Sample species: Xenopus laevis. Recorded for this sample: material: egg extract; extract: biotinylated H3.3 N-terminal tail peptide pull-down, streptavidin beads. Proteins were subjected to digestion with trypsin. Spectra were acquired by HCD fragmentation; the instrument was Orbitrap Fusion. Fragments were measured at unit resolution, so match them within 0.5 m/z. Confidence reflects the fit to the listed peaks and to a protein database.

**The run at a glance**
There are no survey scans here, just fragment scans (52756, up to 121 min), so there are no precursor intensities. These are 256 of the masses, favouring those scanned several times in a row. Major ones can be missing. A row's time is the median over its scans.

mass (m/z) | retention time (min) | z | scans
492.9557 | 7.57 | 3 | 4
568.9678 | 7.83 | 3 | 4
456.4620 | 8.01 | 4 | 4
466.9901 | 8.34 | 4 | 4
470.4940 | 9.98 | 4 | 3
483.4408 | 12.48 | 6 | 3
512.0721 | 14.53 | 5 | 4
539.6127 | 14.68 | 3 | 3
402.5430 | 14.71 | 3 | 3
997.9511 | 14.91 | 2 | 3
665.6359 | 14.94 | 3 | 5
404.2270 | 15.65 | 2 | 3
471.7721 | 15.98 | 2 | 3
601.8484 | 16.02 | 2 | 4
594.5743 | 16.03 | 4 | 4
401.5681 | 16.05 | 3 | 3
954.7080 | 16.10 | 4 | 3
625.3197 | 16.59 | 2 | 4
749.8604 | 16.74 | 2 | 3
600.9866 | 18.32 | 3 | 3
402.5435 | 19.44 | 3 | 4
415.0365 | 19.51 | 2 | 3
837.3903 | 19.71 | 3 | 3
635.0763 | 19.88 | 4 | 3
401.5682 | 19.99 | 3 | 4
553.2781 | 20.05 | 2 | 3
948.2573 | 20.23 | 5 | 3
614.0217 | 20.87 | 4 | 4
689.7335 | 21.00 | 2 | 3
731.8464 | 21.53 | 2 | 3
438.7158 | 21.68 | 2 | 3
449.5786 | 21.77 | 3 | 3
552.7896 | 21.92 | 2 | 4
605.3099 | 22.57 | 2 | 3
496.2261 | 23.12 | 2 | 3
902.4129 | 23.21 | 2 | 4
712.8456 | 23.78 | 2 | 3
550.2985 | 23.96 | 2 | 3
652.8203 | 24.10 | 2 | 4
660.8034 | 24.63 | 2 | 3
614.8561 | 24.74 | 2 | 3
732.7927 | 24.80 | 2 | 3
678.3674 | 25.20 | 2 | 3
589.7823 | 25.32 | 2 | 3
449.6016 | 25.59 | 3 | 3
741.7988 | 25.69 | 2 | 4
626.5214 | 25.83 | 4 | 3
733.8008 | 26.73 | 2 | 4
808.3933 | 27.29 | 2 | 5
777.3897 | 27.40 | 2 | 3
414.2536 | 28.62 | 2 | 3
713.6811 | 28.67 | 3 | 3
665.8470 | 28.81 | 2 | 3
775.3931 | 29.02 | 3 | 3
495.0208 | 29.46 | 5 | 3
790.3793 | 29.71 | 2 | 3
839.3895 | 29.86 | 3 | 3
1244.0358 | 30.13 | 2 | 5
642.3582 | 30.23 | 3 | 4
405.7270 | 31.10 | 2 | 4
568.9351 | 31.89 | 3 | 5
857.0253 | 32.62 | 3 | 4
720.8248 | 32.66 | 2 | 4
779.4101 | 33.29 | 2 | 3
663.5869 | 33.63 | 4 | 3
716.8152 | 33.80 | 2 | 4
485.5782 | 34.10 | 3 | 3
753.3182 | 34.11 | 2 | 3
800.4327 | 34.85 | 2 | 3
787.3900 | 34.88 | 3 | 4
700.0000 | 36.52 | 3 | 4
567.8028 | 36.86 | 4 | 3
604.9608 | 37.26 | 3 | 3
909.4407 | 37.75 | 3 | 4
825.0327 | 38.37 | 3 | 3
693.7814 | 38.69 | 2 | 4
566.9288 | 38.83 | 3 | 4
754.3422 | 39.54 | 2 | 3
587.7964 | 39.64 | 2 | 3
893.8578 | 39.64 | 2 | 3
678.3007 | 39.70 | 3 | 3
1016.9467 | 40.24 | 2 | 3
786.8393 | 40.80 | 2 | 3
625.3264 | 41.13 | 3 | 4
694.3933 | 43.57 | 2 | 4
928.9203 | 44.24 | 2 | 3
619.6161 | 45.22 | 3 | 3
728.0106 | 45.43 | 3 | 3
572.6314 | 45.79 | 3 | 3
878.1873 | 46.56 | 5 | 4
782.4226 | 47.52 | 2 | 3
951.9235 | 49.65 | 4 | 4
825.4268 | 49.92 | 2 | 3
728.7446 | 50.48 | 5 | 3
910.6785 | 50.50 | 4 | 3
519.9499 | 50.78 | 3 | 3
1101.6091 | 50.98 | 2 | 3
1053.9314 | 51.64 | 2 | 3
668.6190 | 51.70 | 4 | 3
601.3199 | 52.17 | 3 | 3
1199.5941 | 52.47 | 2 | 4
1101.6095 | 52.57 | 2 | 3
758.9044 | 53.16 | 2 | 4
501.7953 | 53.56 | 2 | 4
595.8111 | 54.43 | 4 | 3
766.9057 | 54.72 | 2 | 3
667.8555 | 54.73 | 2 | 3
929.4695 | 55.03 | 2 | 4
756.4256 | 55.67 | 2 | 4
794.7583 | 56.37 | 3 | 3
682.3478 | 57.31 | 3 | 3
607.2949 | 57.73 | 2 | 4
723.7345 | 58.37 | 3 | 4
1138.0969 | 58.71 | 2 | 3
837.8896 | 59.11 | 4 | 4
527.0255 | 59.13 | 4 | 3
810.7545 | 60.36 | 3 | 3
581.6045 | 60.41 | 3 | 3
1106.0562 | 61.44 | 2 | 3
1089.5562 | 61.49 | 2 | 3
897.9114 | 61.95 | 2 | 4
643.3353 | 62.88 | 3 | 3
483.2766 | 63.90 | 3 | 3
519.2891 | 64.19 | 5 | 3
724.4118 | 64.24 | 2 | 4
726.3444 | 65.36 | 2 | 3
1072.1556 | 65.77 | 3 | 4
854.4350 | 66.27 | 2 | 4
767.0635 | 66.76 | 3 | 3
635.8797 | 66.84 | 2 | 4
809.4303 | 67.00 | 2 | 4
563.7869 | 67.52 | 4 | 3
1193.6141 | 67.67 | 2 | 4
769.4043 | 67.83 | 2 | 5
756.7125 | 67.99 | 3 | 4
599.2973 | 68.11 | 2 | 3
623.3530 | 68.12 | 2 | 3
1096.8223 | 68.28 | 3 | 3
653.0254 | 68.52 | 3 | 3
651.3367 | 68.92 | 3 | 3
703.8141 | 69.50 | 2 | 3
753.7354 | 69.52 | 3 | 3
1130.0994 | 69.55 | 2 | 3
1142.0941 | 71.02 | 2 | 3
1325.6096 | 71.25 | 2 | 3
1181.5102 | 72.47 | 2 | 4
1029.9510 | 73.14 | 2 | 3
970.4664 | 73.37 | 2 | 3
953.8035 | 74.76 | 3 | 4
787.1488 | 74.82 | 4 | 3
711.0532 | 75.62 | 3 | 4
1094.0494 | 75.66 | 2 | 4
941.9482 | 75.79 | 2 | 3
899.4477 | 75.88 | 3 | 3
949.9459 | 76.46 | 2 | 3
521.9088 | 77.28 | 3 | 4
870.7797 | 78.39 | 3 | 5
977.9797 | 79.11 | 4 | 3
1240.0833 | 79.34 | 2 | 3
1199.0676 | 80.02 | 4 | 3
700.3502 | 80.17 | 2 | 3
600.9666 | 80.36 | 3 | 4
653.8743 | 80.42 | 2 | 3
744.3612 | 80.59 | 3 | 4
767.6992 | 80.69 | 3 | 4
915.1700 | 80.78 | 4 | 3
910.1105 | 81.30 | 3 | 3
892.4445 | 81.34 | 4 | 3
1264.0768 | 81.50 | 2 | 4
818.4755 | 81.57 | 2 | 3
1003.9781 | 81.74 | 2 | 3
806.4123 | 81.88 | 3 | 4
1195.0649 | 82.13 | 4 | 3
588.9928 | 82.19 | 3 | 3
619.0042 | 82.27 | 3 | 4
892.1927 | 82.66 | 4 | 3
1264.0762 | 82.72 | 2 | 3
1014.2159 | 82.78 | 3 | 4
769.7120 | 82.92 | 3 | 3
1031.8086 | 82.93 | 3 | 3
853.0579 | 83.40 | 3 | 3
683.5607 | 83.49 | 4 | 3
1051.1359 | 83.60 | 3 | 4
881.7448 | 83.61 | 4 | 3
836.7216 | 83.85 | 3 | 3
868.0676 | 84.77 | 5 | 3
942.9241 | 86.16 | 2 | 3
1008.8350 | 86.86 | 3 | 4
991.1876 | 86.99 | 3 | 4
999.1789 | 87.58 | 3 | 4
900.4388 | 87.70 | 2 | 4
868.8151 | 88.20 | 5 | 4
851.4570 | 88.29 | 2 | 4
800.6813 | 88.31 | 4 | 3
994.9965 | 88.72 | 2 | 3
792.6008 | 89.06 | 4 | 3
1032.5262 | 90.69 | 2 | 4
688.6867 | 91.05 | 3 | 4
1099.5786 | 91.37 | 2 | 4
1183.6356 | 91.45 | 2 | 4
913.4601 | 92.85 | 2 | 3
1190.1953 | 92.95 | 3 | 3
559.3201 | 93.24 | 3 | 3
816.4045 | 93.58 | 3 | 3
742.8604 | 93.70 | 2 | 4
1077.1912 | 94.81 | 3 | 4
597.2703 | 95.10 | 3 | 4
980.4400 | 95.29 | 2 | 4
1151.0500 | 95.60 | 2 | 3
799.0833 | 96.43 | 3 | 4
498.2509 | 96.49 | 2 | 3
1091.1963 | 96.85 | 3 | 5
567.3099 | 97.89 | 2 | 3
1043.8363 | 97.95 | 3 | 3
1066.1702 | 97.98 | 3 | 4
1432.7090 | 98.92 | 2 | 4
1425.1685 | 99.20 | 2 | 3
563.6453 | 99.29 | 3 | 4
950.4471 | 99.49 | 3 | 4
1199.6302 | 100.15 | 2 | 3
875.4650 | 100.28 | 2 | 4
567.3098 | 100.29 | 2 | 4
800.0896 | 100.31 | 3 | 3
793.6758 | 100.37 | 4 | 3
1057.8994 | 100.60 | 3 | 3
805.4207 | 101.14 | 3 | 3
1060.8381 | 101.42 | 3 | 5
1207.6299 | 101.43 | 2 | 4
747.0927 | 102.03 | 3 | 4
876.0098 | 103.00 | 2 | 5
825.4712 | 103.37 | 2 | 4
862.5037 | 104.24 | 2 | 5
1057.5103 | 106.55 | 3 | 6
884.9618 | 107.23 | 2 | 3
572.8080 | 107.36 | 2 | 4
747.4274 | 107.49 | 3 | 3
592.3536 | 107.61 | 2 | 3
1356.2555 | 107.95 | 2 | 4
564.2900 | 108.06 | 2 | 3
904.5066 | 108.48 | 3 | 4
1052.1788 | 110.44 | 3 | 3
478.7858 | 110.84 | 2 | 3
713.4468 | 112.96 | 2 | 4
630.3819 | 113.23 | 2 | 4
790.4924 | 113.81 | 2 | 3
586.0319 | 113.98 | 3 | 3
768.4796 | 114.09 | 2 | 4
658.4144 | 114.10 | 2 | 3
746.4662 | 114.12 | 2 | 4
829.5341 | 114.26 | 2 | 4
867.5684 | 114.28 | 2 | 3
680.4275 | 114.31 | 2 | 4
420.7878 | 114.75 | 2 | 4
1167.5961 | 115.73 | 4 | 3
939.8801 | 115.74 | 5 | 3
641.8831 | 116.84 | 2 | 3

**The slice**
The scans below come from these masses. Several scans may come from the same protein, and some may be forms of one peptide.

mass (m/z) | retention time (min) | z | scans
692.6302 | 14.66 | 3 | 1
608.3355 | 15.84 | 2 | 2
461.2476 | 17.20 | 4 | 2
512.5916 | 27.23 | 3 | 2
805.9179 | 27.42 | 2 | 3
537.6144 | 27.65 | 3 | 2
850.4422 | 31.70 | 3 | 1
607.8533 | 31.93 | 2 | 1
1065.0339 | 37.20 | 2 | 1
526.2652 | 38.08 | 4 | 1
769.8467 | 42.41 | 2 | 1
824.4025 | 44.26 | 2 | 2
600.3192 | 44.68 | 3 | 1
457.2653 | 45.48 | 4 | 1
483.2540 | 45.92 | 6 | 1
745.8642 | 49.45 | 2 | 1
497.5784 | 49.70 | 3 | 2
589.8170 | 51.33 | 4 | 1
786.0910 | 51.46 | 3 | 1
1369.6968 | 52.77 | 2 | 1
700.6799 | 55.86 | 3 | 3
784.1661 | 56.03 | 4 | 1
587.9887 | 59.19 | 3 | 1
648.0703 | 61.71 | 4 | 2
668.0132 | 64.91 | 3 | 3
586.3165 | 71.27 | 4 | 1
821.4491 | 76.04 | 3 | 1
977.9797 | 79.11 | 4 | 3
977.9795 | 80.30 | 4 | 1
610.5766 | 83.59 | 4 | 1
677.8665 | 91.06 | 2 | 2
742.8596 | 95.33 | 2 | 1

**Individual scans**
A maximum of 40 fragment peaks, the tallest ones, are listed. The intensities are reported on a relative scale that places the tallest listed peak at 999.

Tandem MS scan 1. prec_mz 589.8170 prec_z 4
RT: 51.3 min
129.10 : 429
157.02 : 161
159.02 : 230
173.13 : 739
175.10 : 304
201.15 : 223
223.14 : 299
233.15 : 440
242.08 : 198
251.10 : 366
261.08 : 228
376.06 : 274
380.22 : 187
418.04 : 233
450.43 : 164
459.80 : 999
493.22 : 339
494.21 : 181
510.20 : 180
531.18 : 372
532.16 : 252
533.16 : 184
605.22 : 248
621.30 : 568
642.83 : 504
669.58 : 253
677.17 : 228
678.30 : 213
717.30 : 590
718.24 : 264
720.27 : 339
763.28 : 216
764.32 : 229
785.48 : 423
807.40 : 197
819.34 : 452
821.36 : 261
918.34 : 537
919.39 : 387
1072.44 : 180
Sequence: HIEIQVLADKHGNALWLNER - confident
Protein: Propionyl-CoA carboxylase alpha chain, mitochondrial (pcca.L, A0A1L8HH71)
Identified fragments: 157.02 is y1-H2O | 159.02 is immonium W | 175.10 is y1 | 223.14 is a2 | 251.10 is b2 | 380.22 is b3 | 418.04 is y3 | 493.22 is b4 | 510.20 is b9^2 | 531.18 is y4 | 605.22 is y10^2 | 621.30 is b5 | 642.83 is b11^2 | 669.58 is y11^2 | 717.30 is y5 | 718.24 is y5 iso1 | 720.27 is b6 | 764.32 is b14^2 | 819.34 is y14^2 | 1072.44 is y9

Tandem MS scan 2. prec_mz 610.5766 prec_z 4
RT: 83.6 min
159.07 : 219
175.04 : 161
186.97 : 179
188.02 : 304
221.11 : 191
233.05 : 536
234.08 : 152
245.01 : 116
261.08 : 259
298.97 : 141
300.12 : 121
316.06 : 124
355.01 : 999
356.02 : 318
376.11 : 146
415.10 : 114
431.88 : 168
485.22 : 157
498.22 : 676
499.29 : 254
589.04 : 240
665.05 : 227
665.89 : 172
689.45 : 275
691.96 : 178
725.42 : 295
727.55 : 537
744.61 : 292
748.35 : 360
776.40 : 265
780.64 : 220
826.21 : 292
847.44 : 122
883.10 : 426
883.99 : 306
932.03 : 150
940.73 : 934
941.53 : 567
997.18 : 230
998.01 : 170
Sequence: MEDALDNYVIRGVTHNIPLLR - confident
Protein: Propionyl-CoA carboxylase alpha chain, mitochondrial (pcca.L, A0A1L8HH71)
Identified fragments: 175.04 is y1 | 233.05 is a2 | 261.08 is b2 | 376.11 is b3 | 431.88 is y7^2 | 498.22 is y4 | 499.29 is y4 iso1 | 589.04 is y15^3 | 665.05 is y17^3 | 689.45 is b12^2 | 725.42 is y6 | 744.61 is y13^2 | 826.21 is y14^2 | 883.10 is y15^2 | 940.73 is y16^2 | 997.18 is y17^2

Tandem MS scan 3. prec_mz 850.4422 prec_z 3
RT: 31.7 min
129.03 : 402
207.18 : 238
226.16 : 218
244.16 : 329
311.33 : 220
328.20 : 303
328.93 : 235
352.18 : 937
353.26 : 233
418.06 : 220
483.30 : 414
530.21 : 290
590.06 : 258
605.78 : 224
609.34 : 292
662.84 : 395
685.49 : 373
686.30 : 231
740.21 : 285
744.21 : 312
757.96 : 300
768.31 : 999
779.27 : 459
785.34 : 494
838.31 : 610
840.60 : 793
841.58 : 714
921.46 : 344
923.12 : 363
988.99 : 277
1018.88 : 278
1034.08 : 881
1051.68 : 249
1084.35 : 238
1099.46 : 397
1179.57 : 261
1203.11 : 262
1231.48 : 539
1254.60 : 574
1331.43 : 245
Sequence: DVHMPKHPELADKNVPNLHVMK - probable
Protein: Small ribosomal subunit protein eS10 (rps10, Q07254)
Identified fragments: 129.03 is y1-H2O | 352.18 is b3 | 353.26 is b3 iso1 | 483.30 is b4 | 609.34 is y5-H2O | 740.21 is y13^2 | 779.27 is y20^3 | 838.31 is y7 | 921.46 is y16^2 | 1018.88 is b18^2 | 1034.08 is y18^2 | 1051.68 is y9 | 1099.46 is y19^2 | 1179.57 is y10

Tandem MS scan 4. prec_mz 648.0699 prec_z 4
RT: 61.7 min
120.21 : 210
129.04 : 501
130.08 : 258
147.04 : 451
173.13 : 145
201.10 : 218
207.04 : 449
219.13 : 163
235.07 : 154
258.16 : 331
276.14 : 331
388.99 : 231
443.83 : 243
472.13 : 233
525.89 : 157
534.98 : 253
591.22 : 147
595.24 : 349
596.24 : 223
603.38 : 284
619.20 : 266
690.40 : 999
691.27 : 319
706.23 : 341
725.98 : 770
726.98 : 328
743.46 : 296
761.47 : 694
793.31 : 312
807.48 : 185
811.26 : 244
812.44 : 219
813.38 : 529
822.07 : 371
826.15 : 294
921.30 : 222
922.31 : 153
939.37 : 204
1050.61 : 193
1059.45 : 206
Sequence: EGFRFSSQEAASSFGDDRLLIEK - confident
Protein: Propionyl-CoA carboxylase alpha chain, mitochondrial (pcca.L, A0A1L8HH71)
Identified fragments: 120.21 is immonium F | 129.04 is y1-H2O | 147.04 is y1 | 276.14 is y2 | 388.99 is y3 | 443.83 is y7^2 | 472.13 is b4-H2O | 534.98 is b9^2 | 603.38 is y10^2 | 619.20 is b5-H2O | 690.40 is y12^2 | 706.23 is b6-H2O | 725.98 is y13^2 | 761.47 is y14^2 | 793.31 is b7-H2O | 811.26 is b7 | 826.15 is y15^2 | 921.30 is b8-H2O | 922.31 is b8-H2O iso1 | 939.37 is b8 | 1050.61 is y19^2

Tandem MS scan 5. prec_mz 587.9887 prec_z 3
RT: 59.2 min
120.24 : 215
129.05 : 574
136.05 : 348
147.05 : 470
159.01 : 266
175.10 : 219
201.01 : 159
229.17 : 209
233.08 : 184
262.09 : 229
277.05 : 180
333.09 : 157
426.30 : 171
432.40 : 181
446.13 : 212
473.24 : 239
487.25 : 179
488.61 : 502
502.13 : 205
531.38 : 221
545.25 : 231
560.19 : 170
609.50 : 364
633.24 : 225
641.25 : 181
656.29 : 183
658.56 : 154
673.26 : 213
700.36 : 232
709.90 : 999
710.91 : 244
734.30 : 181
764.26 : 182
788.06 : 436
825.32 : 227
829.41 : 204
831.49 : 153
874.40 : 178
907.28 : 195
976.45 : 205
Sequence: IDDPRHIEIQVLADK - confident
Protein: Propionyl-CoA carboxylase alpha chain, mitochondrial (pcca.L, A0A1L8HH71)
Identified fragments: 129.05 is y1-H2O | 147.05 is y1 | 201.01 is a2 | 229.17 is b2 | 262.09 is y2 | 333.09 is y3 | 446.13 is y4 | 488.61 is b8^2 | 545.25 is y5 | 609.50 is b10^2 | 656.29 is y6-NH3 | 673.26 is y6 | 709.90 is y12^2 | 734.30 is b6 | 825.32 is y14^2 | 829.41 is b7-H2O | 976.45 is b8

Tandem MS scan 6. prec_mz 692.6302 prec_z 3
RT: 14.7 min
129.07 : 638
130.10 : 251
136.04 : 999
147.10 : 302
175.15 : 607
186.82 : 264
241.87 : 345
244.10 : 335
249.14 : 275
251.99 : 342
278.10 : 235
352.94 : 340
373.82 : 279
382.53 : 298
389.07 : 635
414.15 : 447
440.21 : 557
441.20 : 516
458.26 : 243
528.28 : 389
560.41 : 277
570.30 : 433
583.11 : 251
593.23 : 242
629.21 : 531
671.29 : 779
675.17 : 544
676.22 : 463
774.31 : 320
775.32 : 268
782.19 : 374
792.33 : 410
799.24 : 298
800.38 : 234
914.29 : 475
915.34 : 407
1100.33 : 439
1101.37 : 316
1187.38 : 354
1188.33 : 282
Sequence: YIHNTYPSGEDQTEYCR - confident
Protein: Programmed cell death 6-interacting protein (pdcd6ip, Q9W6C5)
Identified fragments: 136.04 is immonium Y | 175.15 is y1 | 249.14 is a2 | 278.10 is y2 | 414.15 is b3 | 528.28 is b4 | 570.30 is y4 | 629.21 is b5 | 671.29 is y5 | 792.33 is b6 | 799.24 is y6 | 914.29 is y7 | 1100.33 is y9 | 1101.37 is y9 iso1 | 1187.38 is y10 | 1188.33 is y10 iso1

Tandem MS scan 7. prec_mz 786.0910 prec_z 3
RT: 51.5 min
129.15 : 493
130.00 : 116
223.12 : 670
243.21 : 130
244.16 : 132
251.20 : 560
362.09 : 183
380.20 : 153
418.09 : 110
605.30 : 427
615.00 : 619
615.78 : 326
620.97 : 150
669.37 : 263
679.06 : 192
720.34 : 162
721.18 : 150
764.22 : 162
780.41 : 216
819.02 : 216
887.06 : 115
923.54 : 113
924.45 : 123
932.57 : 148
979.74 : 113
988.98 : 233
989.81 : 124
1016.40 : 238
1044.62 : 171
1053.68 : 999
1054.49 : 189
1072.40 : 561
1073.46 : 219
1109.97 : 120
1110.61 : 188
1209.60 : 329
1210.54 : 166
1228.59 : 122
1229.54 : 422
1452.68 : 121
The same neutral mass as scan 1, in a different charge state and at about the same time. Shared peaks include that scan's b3, b6, b14^2, y3, y9, y10^2, y11^2 and y14^2.
Sequence: HIEIQVLADKHGNALWLNER - confident
Protein: Propionyl-CoA carboxylase alpha chain, mitochondrial (pcca.L, A0A1L8HH71)
Identified fragments: 223.12 is a2 | 251.20 is b2 | 362.09 is b3-H2O | 380.20 is b3 | 418.09 is y3 | 605.30 is y10^2 | 669.37 is y11^2 | 720.34 is b6 | 764.22 is b14^2 | 780.41 is prec-H2O^3 | 819.02 is y14^2 | 923.54 is y16-H2O^2 | 932.57 is y16^2 | 988.98 is y17^2 | 1044.62 is y18-H2O^2 | 1053.68 is y18^2 | 1072.40 is y9 | 1073.46 is y9 iso1 | 1109.97 is y19^2 | 1209.60 is y10 | 1210.54 is y10 iso1 | 1452.68 is y12

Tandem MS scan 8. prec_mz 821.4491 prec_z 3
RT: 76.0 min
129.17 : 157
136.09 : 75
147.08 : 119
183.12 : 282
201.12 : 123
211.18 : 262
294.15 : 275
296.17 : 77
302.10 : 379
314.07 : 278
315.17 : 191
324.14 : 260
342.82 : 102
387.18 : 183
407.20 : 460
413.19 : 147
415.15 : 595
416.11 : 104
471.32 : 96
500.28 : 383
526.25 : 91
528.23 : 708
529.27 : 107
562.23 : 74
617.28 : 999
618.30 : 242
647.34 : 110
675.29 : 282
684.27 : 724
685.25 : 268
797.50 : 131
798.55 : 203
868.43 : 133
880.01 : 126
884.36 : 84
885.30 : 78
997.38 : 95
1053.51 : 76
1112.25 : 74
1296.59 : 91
Sequence: EAIVILCKPEAELNAAIPSANPAK - confident
Protein: Programmed cell death 6-interacting protein (pdcd6ip, Q9W6C5)
Identified fragments: 129.17 is y1-H2O | 147.08 is y1 | 183.12 is b2-H2O | 201.12 is b2 or y2-NH3 | 294.15 is y6^2 | 296.17 is b3-H2O | 314.07 is b3 | 315.17 is y3 | 342.82 is y7^2 | 413.19 is b4 | 500.28 is y5 | 526.25 is b5 | 675.29 is y14-NH3^2 or y14-H2O^2 | 797.50 is y8 | 868.43 is y9 | 1053.51 is y11 | 1296.59 is b12

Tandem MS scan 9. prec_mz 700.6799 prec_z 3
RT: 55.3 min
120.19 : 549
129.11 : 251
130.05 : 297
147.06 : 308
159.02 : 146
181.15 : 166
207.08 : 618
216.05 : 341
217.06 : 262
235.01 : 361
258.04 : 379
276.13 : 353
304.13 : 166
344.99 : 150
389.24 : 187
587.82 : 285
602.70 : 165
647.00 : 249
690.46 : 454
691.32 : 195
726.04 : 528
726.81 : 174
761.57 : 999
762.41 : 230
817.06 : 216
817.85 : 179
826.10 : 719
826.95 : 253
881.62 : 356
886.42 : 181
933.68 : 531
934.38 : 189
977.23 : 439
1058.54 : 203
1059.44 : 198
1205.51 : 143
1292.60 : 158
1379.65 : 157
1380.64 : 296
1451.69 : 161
Relative to scan 4, the neutral mass is about 489.23 Da lighter. Recurring here: scan 4's y1, y2, y3, y12^2, y13^2, y14^2 and y15^2.
Sequence: FSSQEAASSFGDDRLLIEK - confident
Protein: Propionyl-CoA carboxylase alpha chain, mitochondrial (pcca.L, A0A1L8HH71)
Identified fragments: 120.19 is immonium F | 129.11 is y1-H2O | 130.05 is y1-NH3 | 147.06 is y1 | 207.08 is a2 | 235.01 is b2 | 276.13 is y2 | 304.13 is b3-H2O | 389.24 is y3 | 647.00 is y11^2 | 690.46 is y12^2 | 726.04 is y13^2 | 761.57 is y14^2 | 817.06 is y15-H2O^2 | 826.10 is y15^2 | 886.42 is y7 | 933.68 is y17^2 | 977.23 is y18^2 | 1058.54 is y9 | 1205.51 is y10 | 1292.60 is y11 | 1379.65 is y12

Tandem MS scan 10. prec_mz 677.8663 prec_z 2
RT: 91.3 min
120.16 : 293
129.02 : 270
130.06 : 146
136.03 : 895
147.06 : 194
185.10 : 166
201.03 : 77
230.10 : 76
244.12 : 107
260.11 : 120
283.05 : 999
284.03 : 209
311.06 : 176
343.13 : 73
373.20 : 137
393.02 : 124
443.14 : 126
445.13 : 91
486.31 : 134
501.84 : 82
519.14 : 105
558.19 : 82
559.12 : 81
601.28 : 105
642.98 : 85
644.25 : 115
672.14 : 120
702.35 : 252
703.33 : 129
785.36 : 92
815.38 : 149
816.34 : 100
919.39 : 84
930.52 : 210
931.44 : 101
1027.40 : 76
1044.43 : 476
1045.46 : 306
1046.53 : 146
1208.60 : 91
Sequence: FYNDLTDILLK - confident
Protein: Programmed cell death 6-interacting protein (pdcd6ip, Q9W6C5)
Identified fragments: 129.02 is y1-H2O | 136.03 is immonium Y | 147.06 is y1 | 260.11 is y2 | 283.05 is a2 | 311.06 is b2 | 373.20 is y3 | 486.31 is y4 | 601.28 is y5 | 702.35 is y6 | 703.33 is y6 iso1 | 815.38 is y7 | 816.34 is y7 iso1 | 930.52 is y8 | 931.44 is y8 iso1 | 1027.40 is y9-NH3 | 1044.43 is y9 | 1045.46 is y9 iso1 | 1208.60 is b10

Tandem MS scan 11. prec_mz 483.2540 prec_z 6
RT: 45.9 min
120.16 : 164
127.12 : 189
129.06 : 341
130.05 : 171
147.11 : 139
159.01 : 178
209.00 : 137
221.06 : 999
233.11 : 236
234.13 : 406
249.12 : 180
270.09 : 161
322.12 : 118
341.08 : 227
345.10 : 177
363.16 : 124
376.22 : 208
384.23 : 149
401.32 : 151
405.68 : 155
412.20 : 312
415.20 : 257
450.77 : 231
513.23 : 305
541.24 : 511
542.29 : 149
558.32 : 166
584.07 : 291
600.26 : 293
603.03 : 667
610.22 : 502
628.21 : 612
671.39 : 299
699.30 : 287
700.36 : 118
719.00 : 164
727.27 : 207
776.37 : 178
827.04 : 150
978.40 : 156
Sequence: RLAAESVTFIGPDTHAIHAMGDKIESK - confident
Protein: Propionyl-CoA carboxylase alpha chain, mitochondrial (pcca.L, A0A1L8HH71)
Identified fragments: 120.16 is immonium F | 129.06 is a1 or y1-H2O | 147.11 is y1 | 234.13 is y2 | 270.09 is b2 | 341.08 is b3 | 345.10 is y3-H2O | 363.16 is y3 | 384.23 is a4 | 412.20 is b4 | 415.20 is b8^2 | 513.23 is y14^3 or a5 | 541.24 is b5 | 542.29 is b5 iso1 | 558.32 is y10^2 | 584.07 is y16^3 | 600.26 is a6 | 603.03 is y17^3 | 610.22 is b6-H2O | 628.21 is b6 | 699.30 is a7 | 719.00 is y13^2 | 727.27 is b7 | 776.37 is y7 | 827.04 is y15^2 | 978.40 is y9

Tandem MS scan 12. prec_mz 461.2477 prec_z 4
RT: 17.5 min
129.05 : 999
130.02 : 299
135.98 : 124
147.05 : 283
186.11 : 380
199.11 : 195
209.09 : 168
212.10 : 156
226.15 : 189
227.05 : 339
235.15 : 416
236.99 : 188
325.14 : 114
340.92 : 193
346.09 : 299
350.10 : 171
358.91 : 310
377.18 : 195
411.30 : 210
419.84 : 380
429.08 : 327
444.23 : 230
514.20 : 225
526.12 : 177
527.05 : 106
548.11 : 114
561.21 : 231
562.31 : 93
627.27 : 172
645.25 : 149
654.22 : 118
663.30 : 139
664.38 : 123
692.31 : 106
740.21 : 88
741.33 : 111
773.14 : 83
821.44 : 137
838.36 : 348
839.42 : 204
Sequence: HPELADKNVPNLHVMK - confident
Protein: Small ribosomal subunit protein eS10 (rps10, Q07254)
Identified fragments: 129.05 is y1-H2O | 147.05 is y1 | 235.15 is b2 | 346.09 is b3-H2O | 377.18 is y3 | 419.84 is y7^2 | 514.20 is y4 | 526.12 is y9^2 | 548.11 is b5 | 627.27 is y5 | 645.25 is b6-H2O | 663.30 is b6 | 741.33 is y6 | 838.36 is y7 | 839.42 is y7 iso1

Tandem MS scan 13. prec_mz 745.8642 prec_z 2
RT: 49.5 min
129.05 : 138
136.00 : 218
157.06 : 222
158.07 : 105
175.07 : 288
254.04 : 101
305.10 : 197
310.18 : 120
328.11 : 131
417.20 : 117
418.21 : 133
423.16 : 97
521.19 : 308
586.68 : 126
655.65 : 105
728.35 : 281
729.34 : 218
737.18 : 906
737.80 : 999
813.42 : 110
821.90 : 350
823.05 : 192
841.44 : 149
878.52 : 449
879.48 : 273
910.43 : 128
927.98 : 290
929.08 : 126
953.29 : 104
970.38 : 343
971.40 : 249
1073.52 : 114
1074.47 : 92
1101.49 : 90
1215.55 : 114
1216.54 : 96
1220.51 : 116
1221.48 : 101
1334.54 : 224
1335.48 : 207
Sequence: RNFYFLEMNTR - confident
Protein: Propionyl-CoA carboxylase alpha chain, mitochondrial (pcca.L, A0A1L8HH71)
Identified fragments: 129.05 is a1 | 136.00 is immonium Y | 157.06 is y1-H2O | 175.07 is y1 | 254.04 is b2-NH3 | 418.21 is b3 | 521.19 is y4 | 728.35 is b5 | 737.18 is prec-H2O^2 | 737.80 is prec-NH3^2 | 813.42 is a6 | 841.44 is b6 | 910.43 is y7 | 970.38 is b7 | 971.40 is b7 iso1 | 1073.52 is y8 | 1074.47 is y8 iso1 | 1101.49 is b8 | 1215.55 is b9 | 1216.54 is b9 iso1 | 1220.51 is y9 | 1221.48 is y9 iso1 | 1334.54 is y10 | 1335.48 is y10 iso1

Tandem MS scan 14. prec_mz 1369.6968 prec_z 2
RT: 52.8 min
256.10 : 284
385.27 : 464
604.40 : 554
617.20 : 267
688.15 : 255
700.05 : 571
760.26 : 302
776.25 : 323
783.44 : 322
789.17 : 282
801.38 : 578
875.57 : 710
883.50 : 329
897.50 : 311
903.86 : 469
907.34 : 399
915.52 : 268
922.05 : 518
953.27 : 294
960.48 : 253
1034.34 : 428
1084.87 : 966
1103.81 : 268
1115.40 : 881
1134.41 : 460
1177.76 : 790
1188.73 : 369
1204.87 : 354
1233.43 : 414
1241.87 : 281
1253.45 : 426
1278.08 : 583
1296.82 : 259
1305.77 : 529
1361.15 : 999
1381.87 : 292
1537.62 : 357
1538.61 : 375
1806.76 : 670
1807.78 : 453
Relative to scan 11, the neutral mass is about 156.10 Da lighter. Shared peaks include that scan's y7. Shifted by that mass: scan 11's b4 to 256.10 (b3 here), b5 to 385.27 (b4 here).
Sequence: LAAESVTFIGPDTHAIHAMGDKIESK - confident
Protein: Propionyl-CoA carboxylase alpha chain, mitochondrial (pcca.L, A0A1L8HH71)
Identified fragments: 256.10 is b3 | 385.27 is b4 | 604.40 is y5 | 776.25 is y7 | 801.38 is b8-H2O | 875.57 is y16^2 | 903.86 is y17^2 | 907.34 is y8 | 915.52 is b9-NH3 | 960.48 is y18^2 or y9-H2O | 1034.34 is y19^2 | 1084.87 is y20^2 | 1115.40 is y10 | 1134.41 is y21^2 | 1177.76 is y22^2 | 1188.73 is b23^2 | 1241.87 is y23^2 | 1278.08 is y24^2 | 1296.82 is b25^2 | 1537.62 is y14 | 1538.61 is y14 iso1 | 1806.76 is y17 | 1807.78 is y17 iso1

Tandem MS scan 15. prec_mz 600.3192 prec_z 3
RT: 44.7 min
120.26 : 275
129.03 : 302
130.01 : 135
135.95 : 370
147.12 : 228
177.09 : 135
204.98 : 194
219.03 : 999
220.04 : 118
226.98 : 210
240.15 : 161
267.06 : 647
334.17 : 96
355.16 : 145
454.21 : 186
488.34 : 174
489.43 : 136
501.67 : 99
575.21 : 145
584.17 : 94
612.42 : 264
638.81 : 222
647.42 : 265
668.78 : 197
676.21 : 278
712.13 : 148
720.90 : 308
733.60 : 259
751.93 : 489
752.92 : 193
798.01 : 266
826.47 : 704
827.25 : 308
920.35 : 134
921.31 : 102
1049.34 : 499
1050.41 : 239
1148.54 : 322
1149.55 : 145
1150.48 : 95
Sequence: FGEEIGRLQHASDLVK - confident
Protein: Programmed cell death 6-interacting protein (pdcd6ip, Q9W6C5)
Identified fragments: 129.03 is y1-H2O | 147.12 is y1 | 177.09 is a2 | 204.98 is b2 | 334.17 is b3 | 584.17 is y10^2 or b10^2 | 612.42 is y11^2 | 668.78 is y12^2 | 712.13 is b13-H2O^2 | 720.90 is b13^2 | 733.60 is y13^2 | 798.01 is y14^2 | 826.47 is y15^2

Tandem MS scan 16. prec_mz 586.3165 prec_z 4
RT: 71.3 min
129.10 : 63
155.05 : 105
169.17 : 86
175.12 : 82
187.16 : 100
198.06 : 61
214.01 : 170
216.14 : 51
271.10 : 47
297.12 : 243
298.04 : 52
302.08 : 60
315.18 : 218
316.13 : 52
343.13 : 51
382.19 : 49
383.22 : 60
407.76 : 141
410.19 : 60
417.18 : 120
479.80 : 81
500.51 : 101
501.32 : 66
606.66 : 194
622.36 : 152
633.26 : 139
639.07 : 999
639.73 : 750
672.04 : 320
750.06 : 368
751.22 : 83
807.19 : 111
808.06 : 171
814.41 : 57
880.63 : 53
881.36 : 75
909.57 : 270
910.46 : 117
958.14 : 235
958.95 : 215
Sequence: VNTIPGFDGVVKDADEAVRIAR - confident
Protein: Propionyl-CoA carboxylase alpha chain, mitochondrial (pcca.L, A0A1L8HH71)
Identified fragments: 175.12 is y1 | 214.01 is b2 | 297.12 is b3-H2O | 315.18 is b3 | 343.13 is y6^2 | 407.76 is y7^2 | 410.19 is b4-H2O | 500.51 is y14^3 | 606.66 is y17^3 | 622.36 is y11^2 | 639.07 is y18^3 | 672.04 is y12^2 or b13^2 | 750.06 is y14^2 | 807.19 is y15^2 | 814.41 is y7 | 881.36 is y16^2 | 909.57 is y17^2 | 958.14 is y18^2

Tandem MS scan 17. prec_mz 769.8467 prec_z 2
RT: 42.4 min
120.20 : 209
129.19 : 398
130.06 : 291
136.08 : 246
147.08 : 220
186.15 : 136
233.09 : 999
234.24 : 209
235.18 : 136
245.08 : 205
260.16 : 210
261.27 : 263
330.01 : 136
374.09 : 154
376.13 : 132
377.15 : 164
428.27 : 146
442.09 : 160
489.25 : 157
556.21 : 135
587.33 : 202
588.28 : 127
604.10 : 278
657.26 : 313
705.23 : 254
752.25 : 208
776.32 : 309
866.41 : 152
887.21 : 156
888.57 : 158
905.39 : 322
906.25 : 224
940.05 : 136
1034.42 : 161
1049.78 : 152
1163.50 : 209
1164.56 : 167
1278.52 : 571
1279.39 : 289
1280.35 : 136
Sequence: FLDEEEATDNDLK - confident
Protein: Programmed cell death 6-interacting protein (pdcd6ip, Q9W6C5)
Identified fragments: 129.19 is y1-H2O | 147.08 is y1 | 233.09 is a2 | 260.16 is y2 | 261.27 is b2 | 376.13 is b3 | 489.25 is y4 | 587.33 is y5-NH3 | 705.23 is y6 | 776.32 is y7 | 905.39 is y8 | 906.25 is y8 iso1 | 1034.42 is y9 | 1163.50 is y10 | 1164.56 is y10 iso1 | 1278.52 is y11

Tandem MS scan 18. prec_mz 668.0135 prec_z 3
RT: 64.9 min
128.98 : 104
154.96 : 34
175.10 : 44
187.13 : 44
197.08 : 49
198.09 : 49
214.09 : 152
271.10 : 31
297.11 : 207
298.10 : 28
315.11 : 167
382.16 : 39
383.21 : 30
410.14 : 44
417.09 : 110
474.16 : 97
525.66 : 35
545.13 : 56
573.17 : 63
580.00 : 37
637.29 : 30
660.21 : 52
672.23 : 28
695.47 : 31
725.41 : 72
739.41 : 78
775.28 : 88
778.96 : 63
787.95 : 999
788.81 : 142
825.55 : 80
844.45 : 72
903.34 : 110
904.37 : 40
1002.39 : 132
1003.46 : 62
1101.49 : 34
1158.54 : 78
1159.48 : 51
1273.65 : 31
Relative to scan 16, this peptide measures about 340.22 Da lighter. Shared peaks include scan 16's b2, b3 and y1. Moved by the same mass, divided by the ion's charge: scan 16's y7 to 474.16 (y4 here), y14^2 to 580.00 (y11^2 here), y15^2 to 637.29 (y12^2 here), y17^2 to 739.41 (y14^2 here), y18^2 to 787.95 (y15^2 here).
Sequence: VNTIPGFDGVVKDADEAVR - confident
Protein: Propionyl-CoA carboxylase alpha chain, mitochondrial (pcca.L, A0A1L8HH71)
Identified fragments: 175.10 is y1 | 197.08 is b2-NH3 | 214.09 is b2 | 297.11 is b3-H2O | 315.11 is b3 | 410.14 is b4-H2O | 474.16 is y4 | 580.00 is y11^2 | 637.29 is y12^2 | 660.21 is y6 | 739.41 is y14^2 | 775.28 is y7 | 778.96 is y15-H2O^2 | 787.95 is y15^2 | 903.34 is y8 | 904.37 is y8 iso1 | 1002.39 is y9 | 1003.46 is y9 iso1 | 1101.49 is y10 | 1158.54 is y11 | 1159.48 is y11 iso1 | 1273.65 is y12

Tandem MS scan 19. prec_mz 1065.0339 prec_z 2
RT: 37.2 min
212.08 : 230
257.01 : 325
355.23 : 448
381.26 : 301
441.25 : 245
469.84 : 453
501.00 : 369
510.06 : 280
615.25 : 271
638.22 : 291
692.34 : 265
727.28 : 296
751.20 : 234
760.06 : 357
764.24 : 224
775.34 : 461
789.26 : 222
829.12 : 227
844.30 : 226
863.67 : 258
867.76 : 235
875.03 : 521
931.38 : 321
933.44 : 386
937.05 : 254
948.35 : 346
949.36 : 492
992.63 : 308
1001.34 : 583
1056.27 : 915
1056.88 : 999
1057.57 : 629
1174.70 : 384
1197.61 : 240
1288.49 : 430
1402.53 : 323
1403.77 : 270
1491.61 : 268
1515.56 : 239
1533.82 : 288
Sequence: KQEDLLNNIQSAHQEFSK - confident
Protein: Programmed cell death 6-interacting protein (pdcd6ip, Q9W6C5)
Identified fragments: 257.01 is b2 | 381.26 is y3 | 501.00 is b4 | 510.06 is y4 | 638.22 is y5 | 727.28 is b6 | 775.34 is y6 | 875.03 is b15^2 | 933.44 is y8 | 937.05 is y16^2 | 948.35 is b16^2 | 1001.34 is y17^2 | 1056.27 is prec-H2O^2 | 1056.88 is prec-NH3^2 | 1174.70 is y10 | 1288.49 is y11 | 1402.53 is y12 | 1491.61 is b13 | 1515.56 is y13

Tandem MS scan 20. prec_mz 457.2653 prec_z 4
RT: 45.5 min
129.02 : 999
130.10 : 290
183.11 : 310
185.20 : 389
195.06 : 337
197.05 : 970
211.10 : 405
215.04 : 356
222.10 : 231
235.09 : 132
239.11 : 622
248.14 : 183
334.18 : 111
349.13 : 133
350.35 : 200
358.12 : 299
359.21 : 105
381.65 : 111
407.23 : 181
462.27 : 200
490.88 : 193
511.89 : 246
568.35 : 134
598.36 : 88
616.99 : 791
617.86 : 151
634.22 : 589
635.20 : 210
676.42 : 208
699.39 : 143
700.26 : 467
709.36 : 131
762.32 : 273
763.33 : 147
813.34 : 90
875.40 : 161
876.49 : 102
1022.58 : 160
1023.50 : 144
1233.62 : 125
Sequence: EIITHPLFIKGDITTK - confident
Protein: Propionyl-CoA carboxylase alpha chain, mitochondrial (pcca.L, A0A1L8HH71)
Identified fragments: 129.02 is y1-H2O | 215.04 is a2 | 248.14 is y2 | 349.13 is y3 | 381.65 is y7^2 | 462.27 is y4 | 511.89 is y9^2 | 568.35 is y10^2 | 616.99 is y11^2 | 634.22 is y6 | 635.20 is y6 iso1 | 676.42 is y12-H2O^2 | 762.32 is y7 | 763.33 is y7 iso1 | 875.40 is y8 | 876.49 is y8 iso1 | 1022.58 is y9

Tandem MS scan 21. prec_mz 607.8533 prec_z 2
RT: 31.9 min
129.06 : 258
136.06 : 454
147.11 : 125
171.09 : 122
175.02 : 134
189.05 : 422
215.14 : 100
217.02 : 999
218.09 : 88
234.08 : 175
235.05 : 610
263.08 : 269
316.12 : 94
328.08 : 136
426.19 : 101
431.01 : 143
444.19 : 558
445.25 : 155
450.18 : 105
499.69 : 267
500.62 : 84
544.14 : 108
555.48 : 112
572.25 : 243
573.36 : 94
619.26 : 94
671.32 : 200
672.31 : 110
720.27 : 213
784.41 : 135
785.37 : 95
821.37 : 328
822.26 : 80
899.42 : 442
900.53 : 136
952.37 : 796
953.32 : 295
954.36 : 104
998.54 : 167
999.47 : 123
Sequence: SEVDLVKPLSK - confident
Protein: Programmed cell death 6-interacting protein (pdcd6ip, Q9W6C5)
Identified fragments: 129.06 is y1-H2O | 147.11 is y1 | 189.05 is a2 | 217.02 is b2 | 234.08 is y2 | 316.12 is b3 | 426.19 is y4-H2O | 431.01 is b4 | 444.19 is y4 | 445.25 is y4 iso1 | 450.18 is y8^2 | 499.69 is y9^2 | 544.14 is b5 | 572.25 is y5 | 573.36 is y5 iso1 | 671.32 is y6 | 672.31 is y6 iso1 | 784.41 is y7 | 899.42 is y8 | 900.53 is y8 iso1 | 998.54 is y9 | 999.47 is y9 iso1

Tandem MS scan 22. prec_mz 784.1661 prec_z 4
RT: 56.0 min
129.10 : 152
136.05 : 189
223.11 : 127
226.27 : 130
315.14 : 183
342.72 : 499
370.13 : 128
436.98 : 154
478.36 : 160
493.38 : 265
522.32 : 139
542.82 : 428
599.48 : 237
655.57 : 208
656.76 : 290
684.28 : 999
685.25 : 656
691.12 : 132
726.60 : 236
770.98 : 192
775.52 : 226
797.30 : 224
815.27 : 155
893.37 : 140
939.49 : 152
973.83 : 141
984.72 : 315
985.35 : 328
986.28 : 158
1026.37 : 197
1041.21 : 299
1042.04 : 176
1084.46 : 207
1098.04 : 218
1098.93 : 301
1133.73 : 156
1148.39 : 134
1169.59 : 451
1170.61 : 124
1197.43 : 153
Relative to scan 8, the neutral mass is about 671.31 Da heavier. Recurring here: that scan's y3 and y7^2. Shifted by that mass: scan 8's b3 to 985.35 (b8 here), b4 to 1084.46 (b9 here), b5 to 1197.43 (b10 here).
Sequence: YQSHREAIVILCKPEAELNAAIPSANPAK - probable
Protein: Programmed cell death 6-interacting protein (pdcd6ip, Q9W6C5)
Identified fragments: 129.10 is y1-H2O | 136.05 is immonium Y | 315.14 is y3 | 342.72 is y7^2 | 493.38 is b8^2 | 542.82 is b9^2 | 599.48 is b10^2 | 656.76 is b17^3 | 684.28 is y7 | 797.30 is y8 or y16^2 | 939.49 is y10 | 984.72 is b17^2 | 985.35 is b8 | 986.28 is b8 iso1 | 1041.21 is b18^2 | 1084.46 is b9 | 1098.04 is b19^2 | 1133.73 is b20^2 | 1169.59 is b21^2 or a10 | 1197.43 is b10

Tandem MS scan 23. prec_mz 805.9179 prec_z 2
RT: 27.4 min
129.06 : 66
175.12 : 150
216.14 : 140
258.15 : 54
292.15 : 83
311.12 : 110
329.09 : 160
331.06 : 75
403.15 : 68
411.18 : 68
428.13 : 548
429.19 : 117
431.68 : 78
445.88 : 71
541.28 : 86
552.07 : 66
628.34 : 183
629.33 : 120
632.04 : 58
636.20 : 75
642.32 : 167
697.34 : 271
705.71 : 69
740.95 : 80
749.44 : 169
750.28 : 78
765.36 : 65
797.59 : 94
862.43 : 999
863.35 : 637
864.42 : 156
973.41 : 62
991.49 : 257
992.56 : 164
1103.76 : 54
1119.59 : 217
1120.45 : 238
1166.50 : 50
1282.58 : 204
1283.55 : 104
Sequence: LSQYQEPHSLPGVR - confident
Protein: Propionyl-CoA carboxylase alpha chain, mitochondrial (pcca.L, A0A1L8HH71)
Identified fragments: 175.12 is y1 | 311.12 is b3-H2O | 329.09 is b3 | 331.06 is y3 | 411.18 is y4-NH3 | 428.13 is y4 | 429.19 is y4 iso1 | 431.68 is y8^2 | 541.28 is y5 | 628.34 is y6 | 642.32 is y11^2 | 705.71 is y12^2 | 749.44 is b6 or y13^2 | 765.36 is y7 | 862.43 is y8 | 863.35 is y8 iso1 | 973.41 is y9-H2O | 991.49 is y9 | 992.56 is y9 iso1 | 1119.59 is y10 | 1166.50 is b10-NH3 | 1282.58 is y11 | 1283.55 is y11 iso1

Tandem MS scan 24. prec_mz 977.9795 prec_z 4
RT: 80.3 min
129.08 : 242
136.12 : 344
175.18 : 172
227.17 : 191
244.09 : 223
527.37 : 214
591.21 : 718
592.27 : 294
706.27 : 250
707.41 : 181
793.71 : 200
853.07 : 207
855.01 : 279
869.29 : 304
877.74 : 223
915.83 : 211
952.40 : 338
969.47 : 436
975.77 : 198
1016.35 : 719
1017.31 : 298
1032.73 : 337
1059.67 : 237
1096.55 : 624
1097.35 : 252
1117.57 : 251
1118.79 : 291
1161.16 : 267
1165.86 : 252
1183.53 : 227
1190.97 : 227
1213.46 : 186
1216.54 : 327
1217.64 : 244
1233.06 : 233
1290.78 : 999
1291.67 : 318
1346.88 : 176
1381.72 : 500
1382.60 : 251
Sequence: LSQYQEPHSLPGVRVDSGIQEGSDISIFYDPM[+15.9949]ISK - probable
Protein: Propionyl-CoA carboxylase alpha chain, mitochondrial (pcca.L, A0A1L8HH71)
Identified fragments: 129.08 is y1-H2O | 136.12 is immonium Y | 591.21 is y5 | 706.27 is y6 | 869.29 is y7 | 975.77 is b18^2 | 1016.35 is y8 | 1017.31 is y8 iso1 | 1032.73 is b19^2 | 1096.55 is b20^2 | 1161.16 is b21^2 | 1183.53 is b10 | 1216.54 is y10 | 1217.64 is y10 iso1 | 1233.06 is b23^2 | 1290.78 is b24^2 | 1346.88 is b25^2 | 1381.72 is b26-H2O^2

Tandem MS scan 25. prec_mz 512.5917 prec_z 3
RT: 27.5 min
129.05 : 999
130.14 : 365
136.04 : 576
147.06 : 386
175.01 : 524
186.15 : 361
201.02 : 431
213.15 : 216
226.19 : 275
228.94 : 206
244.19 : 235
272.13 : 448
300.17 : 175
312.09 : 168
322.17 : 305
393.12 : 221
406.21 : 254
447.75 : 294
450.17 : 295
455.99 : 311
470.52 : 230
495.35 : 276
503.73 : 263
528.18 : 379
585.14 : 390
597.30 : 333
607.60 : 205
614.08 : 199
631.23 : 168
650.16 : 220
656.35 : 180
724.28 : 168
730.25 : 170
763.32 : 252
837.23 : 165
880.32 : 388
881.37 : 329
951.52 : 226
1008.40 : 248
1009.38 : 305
Sequence: KAEAGAGAAT[-18.0106]EFQFR - likely; else KAEAGAGAATE[-18.0106]FQFR - unlikely
Protein: Small ribosomal subunit protein eS10 (rps10, Q07254)
Identified fragments (best match): 175.01 is y1 | 201.02 is b4^2 | 228.94 is b5^2 | 312.09 is b3-NH3 | 322.17 is y2 | 406.21 is b10^2 | 450.17 is y3 | 470.52 is b11^2 | 528.18 is b6 | 585.14 is b7 | 597.30 is y4 | 607.60 is b13^2 | 656.35 is b8 | 880.32 is y7 | 951.52 is y8 | 1008.40 is y9

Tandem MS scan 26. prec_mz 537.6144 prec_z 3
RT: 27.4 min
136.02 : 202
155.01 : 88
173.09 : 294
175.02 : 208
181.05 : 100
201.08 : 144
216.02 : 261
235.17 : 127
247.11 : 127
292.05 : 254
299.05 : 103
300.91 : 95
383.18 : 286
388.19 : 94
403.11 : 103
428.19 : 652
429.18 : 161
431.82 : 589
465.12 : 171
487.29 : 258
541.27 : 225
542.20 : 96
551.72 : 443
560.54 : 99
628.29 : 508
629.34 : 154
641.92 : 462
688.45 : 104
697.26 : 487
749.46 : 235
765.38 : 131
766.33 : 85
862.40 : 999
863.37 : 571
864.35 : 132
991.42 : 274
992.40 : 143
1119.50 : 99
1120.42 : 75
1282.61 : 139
The same neutral mass as scan 23, in a different charge state and at about the same time. Shared peaks include scan 23's y6, y7, y8, y8^2, y9, y10, y11 and y11^2.
Sequence: LSQYQEPHSLPGVR - confident
Protein: Propionyl-CoA carboxylase alpha chain, mitochondrial (pcca.L, A0A1L8HH71)
Identified fragments: 136.02 is immonium Y | 173.09 is a2 | 175.02 is y1 | 201.08 is b2 | 383.18 is y7^2 | 428.19 is y4 | 429.18 is y4 iso1 | 431.82 is y8^2 | 487.29 is y9-H2O^2 | 541.27 is y5 | 542.20 is y5 iso1 | 551.72 is y10-H2O^2 or y10-NH3^2 | 560.54 is y10^2 | 628.29 is y6 | 629.34 is y6 iso1 | 641.92 is y11^2 | 697.26 is y12-H2O^2 or y12-NH3^2 | 749.46 is y13^2 | 765.38 is y7 | 766.33 is y7 iso1 | 862.40 is y8 | 863.37 is y8 iso1 | 991.42 is y9 | 992.40 is y9 iso1 | 1119.50 is y10 | 1120.42 is y10 iso1 | 1282.61 is y11

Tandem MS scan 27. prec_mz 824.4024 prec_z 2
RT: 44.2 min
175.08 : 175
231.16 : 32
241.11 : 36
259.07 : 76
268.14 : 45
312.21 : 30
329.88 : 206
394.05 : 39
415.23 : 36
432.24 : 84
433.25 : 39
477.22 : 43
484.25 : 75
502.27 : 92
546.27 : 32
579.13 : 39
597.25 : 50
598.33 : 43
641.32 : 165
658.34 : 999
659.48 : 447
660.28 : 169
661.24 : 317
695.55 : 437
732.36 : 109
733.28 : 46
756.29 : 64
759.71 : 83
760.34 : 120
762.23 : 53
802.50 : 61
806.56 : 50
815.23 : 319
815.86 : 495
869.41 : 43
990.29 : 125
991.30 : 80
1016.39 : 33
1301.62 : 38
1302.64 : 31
Sequence: EEAPSTFLDPETRR - confident
Protein: Propionyl-CoA carboxylase alpha chain, mitochondrial (pcca.L, A0A1L8HH71)
Identified fragments: 175.08 is y1 | 231.16 is a2 | 241.11 is b2-H2O | 259.07 is b2 | 312.21 is b3-H2O | 415.23 is y3-NH3 | 432.24 is y3 | 597.25 is b6-H2O | 641.32 is y5-NH3 | 658.34 is y5 | 659.48 is y5 iso1 | 695.55 is y12^2 | 756.29 is y6-NH3 | 760.34 is y13^2 | 762.23 is b7 | 815.23 is prec-H2O^2 | 869.41 is y7-NH3 | 990.29 is b9 | 991.30 is b9 iso1 | 1016.39 is y8-NH3 | 1301.62 is y11-NH3 | 1302.64 is y11-NH3 iso1

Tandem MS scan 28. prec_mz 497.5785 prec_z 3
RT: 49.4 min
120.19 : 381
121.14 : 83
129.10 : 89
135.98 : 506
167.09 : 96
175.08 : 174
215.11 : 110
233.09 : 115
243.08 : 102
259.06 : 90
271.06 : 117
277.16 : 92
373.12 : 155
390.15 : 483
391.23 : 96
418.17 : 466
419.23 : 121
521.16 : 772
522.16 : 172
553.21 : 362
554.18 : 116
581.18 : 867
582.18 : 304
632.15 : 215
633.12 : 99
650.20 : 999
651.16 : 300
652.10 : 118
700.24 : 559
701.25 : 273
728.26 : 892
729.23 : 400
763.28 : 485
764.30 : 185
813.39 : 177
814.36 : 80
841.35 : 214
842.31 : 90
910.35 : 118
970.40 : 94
Same neutral mass as scan 13, at another charge and at about the same time. The peaks in common include scan 13's b3, b5, b6, b7, y1, y4 and y7.
Sequence: RNFYFLEMNTR - confident
Protein: Propionyl-CoA carboxylase alpha chain, mitochondrial (pcca.L, A0A1L8HH71)
Identified fragments: 120.19 is immonium F | 129.10 is a1 | 135.98 is immonium Y | 175.08 is y1 | 243.08 is a2 | 259.06 is y2-NH3 | 271.06 is b2 | 373.12 is y3-NH3 or y6-H2O^2 | 390.15 is y3 | 391.23 is y3 iso1 | 418.17 is b3 | 419.23 is b3 iso1 | 521.16 is y4 | 522.16 is y4 iso1 | 553.21 is a4 | 581.18 is b4 | 582.18 is b4 iso1 | 650.20 is y5 | 651.16 is y5 iso1 | 728.26 is b5 | 729.23 is b5 iso1 | 763.28 is y6 | 764.30 is y6 iso1 | 841.35 is b6 | 842.31 is b6 iso1 | 910.35 is y7 | 970.40 is b7

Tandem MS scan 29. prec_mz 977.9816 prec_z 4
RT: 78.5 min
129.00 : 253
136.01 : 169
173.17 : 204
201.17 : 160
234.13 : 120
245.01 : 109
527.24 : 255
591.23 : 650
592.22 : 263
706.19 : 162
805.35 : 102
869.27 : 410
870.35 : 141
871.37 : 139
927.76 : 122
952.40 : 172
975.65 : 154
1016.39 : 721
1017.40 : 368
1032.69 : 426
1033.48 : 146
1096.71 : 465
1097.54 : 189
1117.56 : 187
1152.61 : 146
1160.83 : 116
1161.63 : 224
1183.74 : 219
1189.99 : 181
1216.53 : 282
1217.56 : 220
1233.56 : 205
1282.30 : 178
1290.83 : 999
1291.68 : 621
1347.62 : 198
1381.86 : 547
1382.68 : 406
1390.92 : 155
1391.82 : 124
Same precursor as scan 24, but 2 min earlier. Shared peaks include that scan's b20^2, b21^2, b24^2, y5, y6, y7, y8 and y10.
Sequence: LSQYQEPHSLPGVRVDSGIQEGSDISIFYDPM[+15.9949]ISK - confident
Protein: Propionyl-CoA carboxylase alpha chain, mitochondrial (pcca.L, A0A1L8HH71)
Identified fragments: 129.00 is y1-H2O | 136.01 is immonium Y | 201.17 is b2 | 234.13 is y2 | 591.23 is y5 | 592.22 is y5 iso1 | 706.19 is y6 | 869.27 is y7 | 870.35 is y7 iso1 | 927.76 is b26^3 | 1016.39 is y8 | 1017.40 is y8 iso1 | 1032.69 is b19^2 | 1096.71 is b20^2 | 1160.83 is b21^2 | 1189.99 is b22^2 | 1216.53 is y10 | 1217.56 is y10 iso1 | 1233.56 is b23^2 | 1290.83 is b24^2 | 1347.62 is b25^2 | 1381.86 is b26-H2O^2 | 1390.92 is b26^2

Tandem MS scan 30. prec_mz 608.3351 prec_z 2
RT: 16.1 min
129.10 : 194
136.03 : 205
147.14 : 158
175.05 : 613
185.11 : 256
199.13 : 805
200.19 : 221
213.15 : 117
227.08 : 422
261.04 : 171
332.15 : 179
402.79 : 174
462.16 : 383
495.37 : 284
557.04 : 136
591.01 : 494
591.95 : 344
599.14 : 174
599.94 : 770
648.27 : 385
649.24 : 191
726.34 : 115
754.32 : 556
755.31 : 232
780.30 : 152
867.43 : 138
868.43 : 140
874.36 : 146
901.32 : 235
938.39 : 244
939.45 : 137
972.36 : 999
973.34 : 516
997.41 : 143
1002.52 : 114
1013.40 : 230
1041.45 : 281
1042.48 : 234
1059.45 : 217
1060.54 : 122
Sequence: LIANRGEIACR - confident
Protein: Propionyl-CoA carboxylase alpha chain, mitochondrial (pcca.L, A0A1L8HH71)
Identified fragments: 175.05 is y1 | 199.13 is a2 | 227.08 is b2 | 261.04 is y2-NH3 | 332.15 is y3-NH3 | 402.79 is y7^2 | 462.16 is y4 | 495.37 is y9^2 | 599.14 is prec-H2O^2 | 648.27 is y6 | 649.24 is y6 iso1 | 726.34 is a7 | 754.32 is b7 | 755.31 is b7 iso1 | 867.43 is b8 | 901.32 is y8-NH3 | 938.39 is b9 | 939.45 is b9 iso1 | 972.36 is y9-NH3 | 973.34 is y9-NH3 iso1 | 1041.45 is b10 | 1042.48 is b10 iso1

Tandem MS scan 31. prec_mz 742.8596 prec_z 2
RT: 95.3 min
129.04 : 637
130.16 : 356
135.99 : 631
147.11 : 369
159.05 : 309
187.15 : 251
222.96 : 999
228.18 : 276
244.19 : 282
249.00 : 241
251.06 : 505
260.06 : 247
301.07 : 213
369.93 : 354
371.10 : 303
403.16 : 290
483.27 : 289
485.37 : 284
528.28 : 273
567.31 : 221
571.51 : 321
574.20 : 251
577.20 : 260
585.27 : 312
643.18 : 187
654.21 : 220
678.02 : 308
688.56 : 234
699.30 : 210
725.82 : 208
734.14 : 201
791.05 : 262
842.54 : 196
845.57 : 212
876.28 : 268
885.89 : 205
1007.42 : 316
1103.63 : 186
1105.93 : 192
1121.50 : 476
Sequence: SYLNMDAIMDAIK - confident
Protein: Propionyl-CoA carboxylase alpha chain, mitochondrial (pcca.L, A0A1L8HH71)
Identified fragments: 129.04 is y1-H2O | 135.99 is immonium Y | 147.11 is y1 | 222.96 is a2 | 251.06 is b2 | 260.06 is y2 | 577.20 is y5 | 699.30 is y12^2 | 734.14 is prec-H2O^2 | 876.28 is y8 | 1007.42 is y9 | 1121.50 is y10

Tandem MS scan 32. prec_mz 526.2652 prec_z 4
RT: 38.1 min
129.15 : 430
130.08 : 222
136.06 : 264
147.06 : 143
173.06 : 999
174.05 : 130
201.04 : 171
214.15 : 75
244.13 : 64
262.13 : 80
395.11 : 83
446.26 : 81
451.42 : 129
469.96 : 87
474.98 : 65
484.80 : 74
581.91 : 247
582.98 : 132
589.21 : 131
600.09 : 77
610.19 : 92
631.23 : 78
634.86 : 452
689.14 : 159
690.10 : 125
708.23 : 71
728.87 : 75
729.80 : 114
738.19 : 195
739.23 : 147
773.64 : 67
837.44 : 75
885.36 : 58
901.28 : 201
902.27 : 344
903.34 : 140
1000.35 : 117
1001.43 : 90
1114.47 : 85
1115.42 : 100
Sequence: TVSSRYDEYVNVKDLADK - confident
Protein: Programmed cell death 6-interacting protein (pdcd6ip, Q9W6C5)
Identified fragments: 129.15 is y1-H2O | 136.06 is immonium Y | 147.06 is y1 | 173.06 is a2 | 201.04 is b2 | 244.13 is y2-H2O | 262.13 is y2 | 446.26 is y4 | 634.86 is y16^3 | 689.14 is y6 | 902.27 is y8 | 903.34 is y8 iso1

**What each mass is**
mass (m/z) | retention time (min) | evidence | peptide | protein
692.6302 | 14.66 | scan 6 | YIHNTYPSGEDQTEYCR | pdcd6ip
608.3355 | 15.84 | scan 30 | LIANRGEIACR | pcca.L
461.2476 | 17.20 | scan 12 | HPELADKNVPNLHVMK | rps10
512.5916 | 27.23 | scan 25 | KAEAGAGAAT[-18.0106]EFQFR (site uncertain) | rps10
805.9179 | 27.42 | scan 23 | LSQYQEPHSLPGVR | pcca.L
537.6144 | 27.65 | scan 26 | LSQYQEPHSLPGVR | pcca.L
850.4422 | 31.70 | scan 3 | DVHMPKHPELADKNVPNLHVMK | rps10
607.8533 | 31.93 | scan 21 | SEVDLVKPLSK | pdcd6ip
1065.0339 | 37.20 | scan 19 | KQEDLLNNIQSAHQEFSK | pdcd6ip
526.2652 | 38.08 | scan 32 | TVSSRYDEYVNVKDLADK | pdcd6ip
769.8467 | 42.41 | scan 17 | FLDEEEATDNDLK | pdcd6ip
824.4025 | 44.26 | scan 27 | EEAPSTFLDPETRR | pcca.L
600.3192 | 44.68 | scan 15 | FGEEIGRLQHASDLVK | pdcd6ip
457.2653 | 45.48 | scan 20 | EIITHPLFIKGDITTK | pcca.L
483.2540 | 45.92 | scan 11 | RLAAESVTFIGPDTHAIHAMGDKIESK | pcca.L
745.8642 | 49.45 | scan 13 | RNFYFLEMNTR | pcca.L
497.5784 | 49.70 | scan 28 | RNFYFLEMNTR | pcca.L
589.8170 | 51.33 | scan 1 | HIEIQVLADKHGNALWLNER | pcca.L
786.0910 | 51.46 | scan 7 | HIEIQVLADKHGNALWLNER | pcca.L
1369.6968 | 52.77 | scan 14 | LAAESVTFIGPDTHAIHAMGDKIESK | pcca.L
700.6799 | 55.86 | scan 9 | FSSQEAASSFGDDRLLIEK | pcca.L
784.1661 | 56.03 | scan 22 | YQSHREAIVILCKPEAELNAAIPSANPAK | pdcd6ip
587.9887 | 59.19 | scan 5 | IDDPRHIEIQVLADK | pcca.L
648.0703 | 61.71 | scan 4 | EGFRFSSQEAASSFGDDRLLIEK | pcca.L
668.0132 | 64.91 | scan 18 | VNTIPGFDGVVKDADEAVR | pcca.L
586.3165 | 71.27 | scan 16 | VNTIPGFDGVVKDADEAVRIAR | pcca.L
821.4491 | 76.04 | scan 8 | EAIVILCKPEAELNAAIPSANPAK | pdcd6ip
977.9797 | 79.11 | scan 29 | LSQYQEPHSLPGVRVDSGIQEGSDISIFYDPM[+15.9949]ISK | pcca.L
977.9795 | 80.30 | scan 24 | LSQYQEPHSLPGVRVDSGIQEGSDISIFYDPM[+15.9949]ISK | pcca.L
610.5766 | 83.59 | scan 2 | MEDALDNYVIRGVTHNIPLLR | pcca.L
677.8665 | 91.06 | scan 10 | FYNDLTDILLK | pdcd6ip
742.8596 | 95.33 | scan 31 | SYLNMDAIMDAIK | pcca.L

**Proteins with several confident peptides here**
- Scans 1, 2, 4, 5, 7, 9, 11, 13, 14, 16, 18, 20, 23, 24, 26, 27, 28, 29, 30 and 31: 16 peptides of Propionyl-CoA carboxylase alpha chain, mitochondrial (pcca.L, A0A1L8HH71). These scans cover residues 63-73, 116-128, 151-177, 185-206, 236-258, 260-284, 297-310, 339-349, 413-447 and 462-498 of its 724 residues.
- Scans 3, 12 and 25: 3 peptides of Small ribosomal subunit protein eS10 (rps10, Q07254). These scans cover residues 26-47 and 139-153 of its 165 residues.
- Scans 6, 8, 10, 15, 17, 19, 21, 22 and 32: 9 peptides of Programmed cell death 6-interacting protein (pdcd6ip, Q9W6C5). These scans cover residues 13-40, 269-302, 456-468, 512-540, 620-637 and 675-685 of its 867 residues.